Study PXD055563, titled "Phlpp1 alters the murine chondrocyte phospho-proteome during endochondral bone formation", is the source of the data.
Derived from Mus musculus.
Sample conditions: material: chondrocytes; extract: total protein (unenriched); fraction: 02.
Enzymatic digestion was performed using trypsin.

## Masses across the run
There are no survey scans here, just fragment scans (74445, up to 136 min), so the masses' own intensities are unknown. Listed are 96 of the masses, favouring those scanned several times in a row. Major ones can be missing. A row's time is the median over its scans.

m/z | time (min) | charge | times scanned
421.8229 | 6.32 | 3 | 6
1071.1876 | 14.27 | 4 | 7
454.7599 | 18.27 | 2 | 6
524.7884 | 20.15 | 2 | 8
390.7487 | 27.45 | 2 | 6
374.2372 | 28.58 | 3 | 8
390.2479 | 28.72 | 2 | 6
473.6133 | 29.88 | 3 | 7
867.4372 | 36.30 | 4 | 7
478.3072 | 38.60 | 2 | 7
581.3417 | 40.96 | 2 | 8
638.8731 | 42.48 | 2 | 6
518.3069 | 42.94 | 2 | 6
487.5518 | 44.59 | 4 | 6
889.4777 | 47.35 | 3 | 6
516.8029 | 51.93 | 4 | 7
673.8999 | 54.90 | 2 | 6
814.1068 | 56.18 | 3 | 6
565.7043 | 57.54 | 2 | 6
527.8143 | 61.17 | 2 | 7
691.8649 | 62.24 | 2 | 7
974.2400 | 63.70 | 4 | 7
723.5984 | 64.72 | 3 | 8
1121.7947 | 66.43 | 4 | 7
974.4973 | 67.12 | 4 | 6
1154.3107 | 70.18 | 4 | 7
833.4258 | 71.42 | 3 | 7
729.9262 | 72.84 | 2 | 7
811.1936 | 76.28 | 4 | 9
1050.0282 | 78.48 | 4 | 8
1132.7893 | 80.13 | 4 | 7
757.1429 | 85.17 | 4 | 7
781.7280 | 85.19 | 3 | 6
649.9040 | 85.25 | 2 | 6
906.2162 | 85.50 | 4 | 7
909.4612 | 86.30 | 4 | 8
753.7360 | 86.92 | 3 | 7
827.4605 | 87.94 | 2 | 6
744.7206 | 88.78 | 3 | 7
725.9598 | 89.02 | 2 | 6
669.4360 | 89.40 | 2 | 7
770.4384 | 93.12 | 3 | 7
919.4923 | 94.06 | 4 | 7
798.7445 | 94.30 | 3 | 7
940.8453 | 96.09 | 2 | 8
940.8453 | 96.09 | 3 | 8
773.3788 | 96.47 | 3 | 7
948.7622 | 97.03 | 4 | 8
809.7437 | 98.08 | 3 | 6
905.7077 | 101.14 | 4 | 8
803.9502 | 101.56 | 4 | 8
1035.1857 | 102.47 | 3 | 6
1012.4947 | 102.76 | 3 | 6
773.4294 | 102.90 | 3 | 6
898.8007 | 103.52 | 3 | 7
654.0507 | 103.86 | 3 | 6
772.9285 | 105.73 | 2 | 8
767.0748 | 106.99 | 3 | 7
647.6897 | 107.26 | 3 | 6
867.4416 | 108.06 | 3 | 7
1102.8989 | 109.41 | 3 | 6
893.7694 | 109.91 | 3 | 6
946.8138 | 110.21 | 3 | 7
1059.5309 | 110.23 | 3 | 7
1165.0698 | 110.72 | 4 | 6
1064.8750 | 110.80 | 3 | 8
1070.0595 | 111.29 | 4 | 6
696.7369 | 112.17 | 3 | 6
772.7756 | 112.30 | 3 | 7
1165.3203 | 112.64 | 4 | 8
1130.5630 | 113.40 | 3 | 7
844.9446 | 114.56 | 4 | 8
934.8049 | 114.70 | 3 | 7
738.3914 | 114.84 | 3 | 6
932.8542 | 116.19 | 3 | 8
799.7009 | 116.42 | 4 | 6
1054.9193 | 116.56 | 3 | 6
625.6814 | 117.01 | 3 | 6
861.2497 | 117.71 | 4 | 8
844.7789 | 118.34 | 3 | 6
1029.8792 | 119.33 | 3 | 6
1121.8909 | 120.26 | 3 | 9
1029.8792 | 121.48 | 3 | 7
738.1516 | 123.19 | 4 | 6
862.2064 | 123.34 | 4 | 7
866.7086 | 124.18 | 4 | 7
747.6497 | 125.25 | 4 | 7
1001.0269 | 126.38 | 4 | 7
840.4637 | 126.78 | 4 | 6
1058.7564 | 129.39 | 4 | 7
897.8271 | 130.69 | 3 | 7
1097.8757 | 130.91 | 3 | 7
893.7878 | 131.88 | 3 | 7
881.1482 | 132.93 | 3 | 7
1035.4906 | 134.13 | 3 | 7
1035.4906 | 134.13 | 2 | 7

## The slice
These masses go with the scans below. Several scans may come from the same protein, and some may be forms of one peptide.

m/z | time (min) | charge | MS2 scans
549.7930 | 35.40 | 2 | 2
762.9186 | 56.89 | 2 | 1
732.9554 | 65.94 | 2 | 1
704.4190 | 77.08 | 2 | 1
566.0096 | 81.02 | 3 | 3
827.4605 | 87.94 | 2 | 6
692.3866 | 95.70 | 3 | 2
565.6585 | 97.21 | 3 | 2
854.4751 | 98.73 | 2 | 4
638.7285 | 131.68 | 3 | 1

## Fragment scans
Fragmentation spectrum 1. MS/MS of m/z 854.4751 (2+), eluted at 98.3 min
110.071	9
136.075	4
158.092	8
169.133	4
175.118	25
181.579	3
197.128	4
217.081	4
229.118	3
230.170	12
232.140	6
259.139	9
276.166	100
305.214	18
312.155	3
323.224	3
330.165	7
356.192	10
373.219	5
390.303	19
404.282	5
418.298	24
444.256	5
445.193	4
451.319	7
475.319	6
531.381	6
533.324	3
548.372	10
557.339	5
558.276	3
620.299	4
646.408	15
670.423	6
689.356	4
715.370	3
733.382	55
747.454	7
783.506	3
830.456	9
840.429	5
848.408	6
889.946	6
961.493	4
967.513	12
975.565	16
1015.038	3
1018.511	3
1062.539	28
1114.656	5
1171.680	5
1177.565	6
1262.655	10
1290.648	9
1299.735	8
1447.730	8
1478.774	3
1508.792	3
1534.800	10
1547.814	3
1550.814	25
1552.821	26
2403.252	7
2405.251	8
Peak labels: 175.118: y1 +R; 276.166: y2 +T; 620.299: y6; 733.382: y7 +I; 848.408: y8 +D; 961.493: y9 +L; 1062.539: y10 +T; 1177.565: y11 +D; 1290.648: y12 +I; 418.298: b1 +[+304.2071]-I; 531.381: b2 +I; 646.408: b3 +D; 747.454: b4 +T; 975.565: b6 +LD; 158.092: y1-NH3; 259.139: y2-NH3; 715.370: y7-H2O; 1299.735: b10-H2O; 390.303: a1; 217.081: internal DT; 229.118: internal ID; 312.155: internal IDT-H2O; 330.165: internal IDT; 445.193: internal DTLD; 305.214: whole tag
Best hit: [+304.2071]-IIDTLDIGATDTR - high, 99%
Source protein: Matrilin-3 (Matn3, O35701)

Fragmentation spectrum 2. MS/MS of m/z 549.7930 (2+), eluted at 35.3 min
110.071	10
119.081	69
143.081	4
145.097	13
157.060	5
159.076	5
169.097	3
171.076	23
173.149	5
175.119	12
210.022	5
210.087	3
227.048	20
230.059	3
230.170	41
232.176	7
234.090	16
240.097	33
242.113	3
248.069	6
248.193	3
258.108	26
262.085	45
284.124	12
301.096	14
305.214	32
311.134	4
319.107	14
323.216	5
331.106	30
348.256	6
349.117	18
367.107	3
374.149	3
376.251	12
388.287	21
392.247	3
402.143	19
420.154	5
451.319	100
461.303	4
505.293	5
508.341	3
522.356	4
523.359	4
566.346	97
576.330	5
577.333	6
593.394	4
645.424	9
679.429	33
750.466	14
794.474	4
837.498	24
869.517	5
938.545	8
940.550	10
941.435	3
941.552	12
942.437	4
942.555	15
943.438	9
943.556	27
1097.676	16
Peak labels: 451.319: y1 +K[+304.2071]; 566.346: y2 +D; 679.429: y3 +I; 750.466: y4 +A; 837.498: y5 +S; 262.085: b2 +TC[+57.0215]; 349.117: b3 +S; 420.154: b4 +A; 331.106: b3-H2O; 402.143: b4-H2O; 234.090: a2; 159.076: internal SA; 230.059: internal C[+57.0215]S-H2O; 248.069: internal C[+57.0215]S; 301.096: internal C[+57.0215]SA-H2O; 319.107: internal C[+57.0215]SA; 305.214: whole tag
Best hit: TC[+57.0215]SAIDK[+304.2071] - high, 98%
Source protein: Matrilin-3 (Matn3, O35701)

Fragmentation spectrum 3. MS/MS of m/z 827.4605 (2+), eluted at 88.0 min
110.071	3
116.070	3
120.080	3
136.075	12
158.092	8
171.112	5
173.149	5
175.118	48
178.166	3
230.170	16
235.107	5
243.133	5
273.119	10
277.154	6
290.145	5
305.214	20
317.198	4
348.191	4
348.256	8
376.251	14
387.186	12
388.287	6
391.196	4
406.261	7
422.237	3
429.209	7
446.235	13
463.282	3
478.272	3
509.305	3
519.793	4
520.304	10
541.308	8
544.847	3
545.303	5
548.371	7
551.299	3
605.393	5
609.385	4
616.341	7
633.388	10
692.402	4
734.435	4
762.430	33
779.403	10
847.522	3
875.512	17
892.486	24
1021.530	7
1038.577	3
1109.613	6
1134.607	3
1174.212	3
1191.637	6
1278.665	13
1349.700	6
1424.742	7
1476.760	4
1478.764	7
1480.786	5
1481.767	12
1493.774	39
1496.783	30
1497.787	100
Peak labels: 175.118: y1 +R; 290.145: y2 +D; 446.235: y4 +GV; 545.303: y5 +V; 616.341: y6 +A; 779.403: y7 +Y; 892.486: y8 +L; 1021.530: y9 +E; 1134.607: y10 +I; 1191.637: y11 +G; 1278.665: y12 +S; 376.251: b1 +[+304.2071]-A; 463.282: b2 +S; 520.304: b3 +G; 633.388: b4 +I; 762.430: b5 +E; 875.512: b6 +L; 1038.577: b7 +Y; 1109.613: b8 +A; 158.092: y1-NH3; 273.119: y2-NH3; 429.209: y4-NH3; 348.256: a1; 605.393: a4; 734.435: a5; 847.522: a6; 171.112: internal GI; 235.107: internal YA; 243.133: internal IE; 277.154: internal LY; 348.191: internal LYA; 387.186: internal SGIE; 391.196: internal YAVG; 136.075: imm. Y; 305.214: whole tag
Best hit: [+304.2071]-ASGIELYAVGVDR - high, 99%
Source protein: Matrilin-3 (Matn3, O35701)

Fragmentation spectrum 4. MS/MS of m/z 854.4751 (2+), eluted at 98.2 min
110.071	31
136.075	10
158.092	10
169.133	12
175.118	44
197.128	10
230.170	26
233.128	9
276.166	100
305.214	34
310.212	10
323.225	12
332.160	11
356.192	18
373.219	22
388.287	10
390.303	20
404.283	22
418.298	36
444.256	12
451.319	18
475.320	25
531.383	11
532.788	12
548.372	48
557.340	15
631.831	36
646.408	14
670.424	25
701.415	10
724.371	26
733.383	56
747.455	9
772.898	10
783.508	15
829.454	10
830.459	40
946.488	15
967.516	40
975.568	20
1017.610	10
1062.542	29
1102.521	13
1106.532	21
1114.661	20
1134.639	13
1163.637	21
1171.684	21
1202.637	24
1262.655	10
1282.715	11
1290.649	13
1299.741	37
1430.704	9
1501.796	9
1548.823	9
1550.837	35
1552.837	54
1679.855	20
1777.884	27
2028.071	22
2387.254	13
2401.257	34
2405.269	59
Same precursor as scan 1 and at about the same time. Shared peaks include that scan's b3, b4, b6, y1, y2, y7, y10 and y12.
Peak labels: 175.118: y1 +R; 276.166: y2 +T; 733.383: y7; 1062.542: y10 +TLD; 1290.649: y12 +ID; 418.298: b1 +[+304.2071]-I; 531.383: b2 +I; 646.408: b3 +D; 747.455: b4 +T; 975.568: b6 +LD; 158.092: y1-NH3; 1299.741: b10-H2O; 390.303: a1; 305.214: whole tag
Best hit: [+304.2071]-IIDTLDIGATDTR - high, 99%
Source protein: Matrilin-3 (Matn3, O35701)

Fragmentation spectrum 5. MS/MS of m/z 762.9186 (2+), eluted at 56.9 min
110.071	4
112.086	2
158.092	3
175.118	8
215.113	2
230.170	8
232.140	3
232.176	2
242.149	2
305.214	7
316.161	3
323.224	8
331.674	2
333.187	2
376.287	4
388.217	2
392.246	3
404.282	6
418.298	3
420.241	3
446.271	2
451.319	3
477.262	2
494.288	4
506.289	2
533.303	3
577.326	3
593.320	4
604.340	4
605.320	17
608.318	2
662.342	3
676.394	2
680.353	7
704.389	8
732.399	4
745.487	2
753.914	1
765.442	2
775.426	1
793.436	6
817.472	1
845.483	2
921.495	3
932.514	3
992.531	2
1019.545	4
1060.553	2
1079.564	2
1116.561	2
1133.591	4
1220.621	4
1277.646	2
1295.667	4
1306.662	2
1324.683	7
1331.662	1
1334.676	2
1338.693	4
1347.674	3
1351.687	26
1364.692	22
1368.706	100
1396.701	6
Peak labels: 175.118: y1 +R; 232.140: y2 +G; 333.187: y3 +T; 446.271: y4 +L; 533.303: y5 +S; 604.340: y6 +A; 732.399: y7 +Q; 845.483: y8 +L; 932.514: y9 +S; 1019.545: y10 +S; 1133.591: y11 +N; 392.246: b1 +[+304.2071]-S; 506.289: b2 +N; 593.320: b3 +S; 680.353: b4 +S; 793.436: b5 +L; 921.495: b6 +Q; 992.531: b7 +A; 1079.564: b8 +S; 158.092: y1-NH3; 215.113: y2-NH3; 316.161: y3-NH3; 1116.561: y11-NH3; 662.342: b4-H2O; 775.426: b5-H2O; 765.442: a5; 753.914: parent-H2O++; 112.086: imm. R-NH3; 305.214: whole tag
Best hit: [+304.2071]-SNSSLQASLTGR - high, 99%
Source protein: Transmembrane protein 214 (Tmem214, Q8BM55)

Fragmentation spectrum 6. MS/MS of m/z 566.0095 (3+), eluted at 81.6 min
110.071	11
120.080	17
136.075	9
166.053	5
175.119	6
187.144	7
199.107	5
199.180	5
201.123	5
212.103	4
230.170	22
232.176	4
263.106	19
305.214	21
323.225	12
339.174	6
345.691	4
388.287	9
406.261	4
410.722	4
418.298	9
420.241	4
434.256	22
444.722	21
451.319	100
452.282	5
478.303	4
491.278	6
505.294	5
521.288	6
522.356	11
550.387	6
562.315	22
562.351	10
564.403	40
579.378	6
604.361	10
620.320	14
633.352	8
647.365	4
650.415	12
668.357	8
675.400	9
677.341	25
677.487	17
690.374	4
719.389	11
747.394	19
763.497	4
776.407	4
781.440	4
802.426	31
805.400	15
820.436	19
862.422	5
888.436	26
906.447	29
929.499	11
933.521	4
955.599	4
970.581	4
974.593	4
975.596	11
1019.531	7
Peak labels: 451.319: y1 +K[+304.2071]; 564.403: y2 +L; 677.487: y3 +L; 434.256: b1 +[+304.2071]-E; 562.315: b2 +Q; 677.341: b3 +D; 805.400: b4 +Q; 906.447: b5 +T; 1019.531: b6 +L; 888.436: b5-H2O; 406.261: a1; 305.214: whole tag
Best hit: [+304.2071]-EQDQTLLLK[+304.2071] - high, 99%
Source protein: CLIP-associating protein 1 (Clasp1, Q80TV8)

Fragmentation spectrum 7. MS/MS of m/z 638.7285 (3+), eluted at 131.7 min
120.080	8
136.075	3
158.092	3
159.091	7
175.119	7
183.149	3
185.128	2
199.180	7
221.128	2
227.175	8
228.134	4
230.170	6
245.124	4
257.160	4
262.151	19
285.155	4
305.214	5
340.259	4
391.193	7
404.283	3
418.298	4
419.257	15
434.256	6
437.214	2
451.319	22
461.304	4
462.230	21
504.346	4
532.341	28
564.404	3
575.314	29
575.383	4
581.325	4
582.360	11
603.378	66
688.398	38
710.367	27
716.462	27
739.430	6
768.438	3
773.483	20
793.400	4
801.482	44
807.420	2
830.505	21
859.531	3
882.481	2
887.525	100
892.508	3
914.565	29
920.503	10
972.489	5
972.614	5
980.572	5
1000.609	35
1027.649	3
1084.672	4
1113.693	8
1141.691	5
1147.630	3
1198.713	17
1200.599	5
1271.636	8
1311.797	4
Peak labels: 175.119: y1 +R; 262.151: y2 +S; 391.193: y3 +E; 462.230: y4 +A; 575.314: y5 +L; 688.398: y6 +L; 801.482: y7 +L; 914.565: y8 +L; 1027.649: y9 +L; 1084.672: y10 +G; 1141.691: y11 +G; 1198.713: y12 +G; 1311.797: y13 +L; 419.257: b1 +[+304.2071]-N; 532.341: b2 +L; 603.378: b3 +A; 716.462: b4 +L; 773.483: b5 +G; 830.505: b6 +G; 887.525: b7 +G; 1000.609: b8 +L; 1113.693: b9 +L; 158.092: y1-NH3; 245.124: y2-NH3; 504.346: a2; 575.383: a3; 859.531: a7; 972.614: a8; 185.128: internal LA; 199.180: internal LL-CO; 227.175: internal LL; 228.134: internal LGG; 285.155: internal LGGG; 340.259: internal LLL; 305.214: whole tag
Best hit: [+304.2071]-NLALGGGLLLLLAESR - high, 99%
Source protein: Surfeit locus protein 4 (Surf4, Q64310)

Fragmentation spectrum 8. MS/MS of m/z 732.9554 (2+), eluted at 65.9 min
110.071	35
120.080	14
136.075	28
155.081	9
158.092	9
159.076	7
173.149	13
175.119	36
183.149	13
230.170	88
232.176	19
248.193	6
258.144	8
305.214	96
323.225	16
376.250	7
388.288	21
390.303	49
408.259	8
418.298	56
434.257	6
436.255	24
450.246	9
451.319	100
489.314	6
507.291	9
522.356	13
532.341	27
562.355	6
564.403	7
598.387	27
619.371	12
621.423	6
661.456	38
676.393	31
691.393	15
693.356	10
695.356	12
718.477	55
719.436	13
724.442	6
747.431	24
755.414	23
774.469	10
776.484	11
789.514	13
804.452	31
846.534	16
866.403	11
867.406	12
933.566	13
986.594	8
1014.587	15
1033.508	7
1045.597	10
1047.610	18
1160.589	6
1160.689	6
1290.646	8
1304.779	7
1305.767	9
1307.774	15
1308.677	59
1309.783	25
Peak labels: 451.319: y1 +K[+304.2071]; 564.403: y2 +L; 661.456: y3 +P; 718.477: y4 +G; 789.514: y5 +A; 846.534: y6 +G; 933.566: y7 +S; 1047.610: y8 +N; 418.298: b1 +[+304.2071]-I; 532.341: b2 +N; 619.371: b3 +S; 676.393: b4 +G; 747.431: b5 +A; 804.452: b6 +G; 1014.587: b8 +PL; 390.303: a1; 719.436: a5; 986.594: a8; 724.442: parent-NH3++; 305.214: whole tag
Best hit: [+304.2071]-INSGAGPLK[+304.2071] - high, 99%
Source protein: Transcription factor SOX-5 (Sox5, P35710)

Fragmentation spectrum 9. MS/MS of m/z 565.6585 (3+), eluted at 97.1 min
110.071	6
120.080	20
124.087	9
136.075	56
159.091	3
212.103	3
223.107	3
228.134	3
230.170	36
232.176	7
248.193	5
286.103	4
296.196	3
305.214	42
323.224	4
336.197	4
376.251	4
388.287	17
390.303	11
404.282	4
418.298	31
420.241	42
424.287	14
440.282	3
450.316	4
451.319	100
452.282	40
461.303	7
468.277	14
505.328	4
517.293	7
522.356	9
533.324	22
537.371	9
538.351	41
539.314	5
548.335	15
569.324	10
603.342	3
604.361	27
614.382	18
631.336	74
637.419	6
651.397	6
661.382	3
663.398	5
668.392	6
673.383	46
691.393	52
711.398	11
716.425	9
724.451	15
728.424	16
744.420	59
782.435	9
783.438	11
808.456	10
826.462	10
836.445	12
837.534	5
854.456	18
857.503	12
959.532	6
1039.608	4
Peak labels: 451.319: y1 +K[+304.2071]; 614.382: y2 +Y; 728.424: y3 +N; 420.241: b1 +[+304.2071]-D; 533.324: b2 +L; 604.361: b3 +A; 691.393: b4 +S; 854.456: b5 +Y; 711.398: y3-NH3; 673.383: b4-H2O; 836.445: b5-H2O; 505.328: a2; 663.398: a4; 826.462: a5; 136.075: imm. Y; 305.214: whole tag
Best hit: [+304.2071]-DLASYLNYK[+304.2071] - high, 99%
Source protein: Transmembrane protein 214 (Tmem214, Q8BM55)

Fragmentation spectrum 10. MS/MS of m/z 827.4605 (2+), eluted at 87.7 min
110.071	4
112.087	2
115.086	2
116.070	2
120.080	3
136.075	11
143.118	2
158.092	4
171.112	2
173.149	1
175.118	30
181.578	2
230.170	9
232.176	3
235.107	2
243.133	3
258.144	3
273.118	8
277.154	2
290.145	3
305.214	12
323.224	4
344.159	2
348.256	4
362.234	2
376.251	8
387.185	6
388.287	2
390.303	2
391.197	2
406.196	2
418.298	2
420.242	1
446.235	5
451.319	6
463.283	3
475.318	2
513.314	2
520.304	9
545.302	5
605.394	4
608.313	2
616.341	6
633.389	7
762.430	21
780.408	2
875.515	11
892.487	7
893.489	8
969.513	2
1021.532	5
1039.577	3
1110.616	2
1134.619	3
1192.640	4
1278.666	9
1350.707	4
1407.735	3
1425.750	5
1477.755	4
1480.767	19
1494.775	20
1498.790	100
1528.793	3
Same precursor as scan 3 and at about the same time. Recurring here: that scan's y2, y4, y5, y6, y8, y9, y10 and y12.
Peak labels: 175.118: y1 +R; 290.145: y2 +D; 446.235: y4 +GV; 545.302: y5 +V; 616.341: y6 +A; 892.487: y8 +LY; 1021.532: y9 +E; 1134.619: y10 +I; 1278.666: y12 +SG; 376.251: b1 +[+304.2071]-A; 463.283: b2 +S; 520.304: b3 +G; 633.389: b4 +I; 762.430: b5 +E; 875.515: b6 +L; 158.092: y1-NH3; 273.118: y2-NH3; 348.256: a1; 605.394: a4; 258.144: internal SGI; 387.185: internal SGIE; 391.197: internal YAVG; 406.196: internal ELY; 112.087: imm. R-NH3; 136.075: imm. Y; 305.214: whole tag
Best hit: [+304.2071]-ASGIELYAVGVDR - high, 99%
Source protein: Matrilin-3 (Matn3, O35701)

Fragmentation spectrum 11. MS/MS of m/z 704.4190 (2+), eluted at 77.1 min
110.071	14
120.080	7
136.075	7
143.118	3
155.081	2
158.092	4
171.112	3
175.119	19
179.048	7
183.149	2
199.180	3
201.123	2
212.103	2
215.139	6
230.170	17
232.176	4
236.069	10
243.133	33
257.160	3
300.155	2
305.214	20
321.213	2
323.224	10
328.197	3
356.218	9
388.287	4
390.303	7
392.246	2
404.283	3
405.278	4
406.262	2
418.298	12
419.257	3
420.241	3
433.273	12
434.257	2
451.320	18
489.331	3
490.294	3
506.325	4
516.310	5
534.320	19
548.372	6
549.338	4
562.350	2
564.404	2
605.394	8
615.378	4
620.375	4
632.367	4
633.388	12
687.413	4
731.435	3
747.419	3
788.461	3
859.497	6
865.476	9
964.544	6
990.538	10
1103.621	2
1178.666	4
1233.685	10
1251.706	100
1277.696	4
Peak labels: 175.119: y1 +R; 687.413: y7; 788.461: y8 +T; 859.497: y9 +A; 990.538: y10 +M; 418.298: b1 +[+304.2071]-I; 549.338: b2 +M; 620.375: b3 +A; 865.476: b6 +TSG; 964.544: b7 +V; 158.092: y1-NH3; 257.160: y2-NH3; 328.197: y3-NH3; 390.303: a1; 305.214: whole tag
Best hit: [+304.2071]-IMATSGVVAVR - high, 99%
Source protein: CLIP-associating protein 1 (Clasp1, Q80TV8)

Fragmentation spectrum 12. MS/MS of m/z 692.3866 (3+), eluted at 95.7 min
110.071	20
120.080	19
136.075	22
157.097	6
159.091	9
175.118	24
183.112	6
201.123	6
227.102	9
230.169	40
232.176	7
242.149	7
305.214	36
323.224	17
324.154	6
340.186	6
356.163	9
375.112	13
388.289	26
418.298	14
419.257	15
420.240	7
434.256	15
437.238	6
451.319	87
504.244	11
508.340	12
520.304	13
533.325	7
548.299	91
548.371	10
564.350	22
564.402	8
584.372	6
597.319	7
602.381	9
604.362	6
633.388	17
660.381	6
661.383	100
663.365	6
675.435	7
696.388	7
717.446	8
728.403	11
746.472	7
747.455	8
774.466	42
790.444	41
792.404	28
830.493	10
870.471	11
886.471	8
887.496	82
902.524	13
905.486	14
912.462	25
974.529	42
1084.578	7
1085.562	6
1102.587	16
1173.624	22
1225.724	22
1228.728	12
Peak labels: 175.118: y1 +R; 564.350: y4 +LYL; 790.444: y6 +PE; 887.496: y7 +P; 974.529: y8 +S; 1102.587: y9 +Q; 1173.624: y10 +A; 419.257: b1 +[+304.2071]-N; 548.299: b2 +E; 661.383: b3 +L; 774.466: b4 +L; 902.524: b5 +Q; 870.471: y7-NH3; 1085.562: y9-NH3; 520.304: a2; 633.388: a3; 746.472: a4; 227.102: internal PE; 242.149: internal LQ; 324.154: internal PPE; 340.186: internal PEL; 437.238: internal PPEL; 136.075: imm. Y; 305.214: whole tag
Best hit: [+304.2071]-NELLQAQSPPELYLR - high, 99%
Source protein: BAG family molecular chaperone regulator 5 (Bag5, Q8CI32)

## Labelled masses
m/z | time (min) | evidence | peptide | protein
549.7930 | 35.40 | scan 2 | TC[+57.0215]SAIDK[+304.2071] | Matn3
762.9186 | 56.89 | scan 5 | [+304.2071]-SNSSLQASLTGR | Tmem214
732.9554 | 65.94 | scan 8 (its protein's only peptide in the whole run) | [+304.2071]-INSGAGPLK[+304.2071] | Sox5 (rests on one peptide)
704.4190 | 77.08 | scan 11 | [+304.2071]-IMATSGVVAVR | Clasp1
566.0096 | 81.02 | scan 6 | [+304.2071]-EQDQTLLLK[+304.2071] | Clasp1
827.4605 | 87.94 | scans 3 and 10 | [+304.2071]-ASGIELYAVGVDR | Matn3
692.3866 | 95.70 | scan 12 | [+304.2071]-NELLQAQSPPELYLR | Bag5
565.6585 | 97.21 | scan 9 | [+304.2071]-DLASYLNYK[+304.2071] | Tmem214
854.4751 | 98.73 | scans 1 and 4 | [+304.2071]-IIDTLDIGATDTR | Matn3
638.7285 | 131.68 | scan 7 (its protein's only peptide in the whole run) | [+304.2071]-NLALGGGLLLLLAESR | Surf4 (rests on one peptide)

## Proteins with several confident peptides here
- Scans 1, 2, 3, 4 and 10: 3 peptides of Matrilin-3 (Matn3, O35701). These scans cover residues 104-116, 207-219 and 298-304 of its 481 residues.
- Scans 5 and 9: 2 peptides of Transmembrane protein 214 (Tmem214, Q8BM55). These scans cover residues 144-152 and 503-514 of its 687 residues.
- Scans 6 and 11: 2 peptides of CLIP-associating protein 1 (Clasp1, Q80TV8). These scans cover residues 109-117 and 424-434 of its 1535 residues.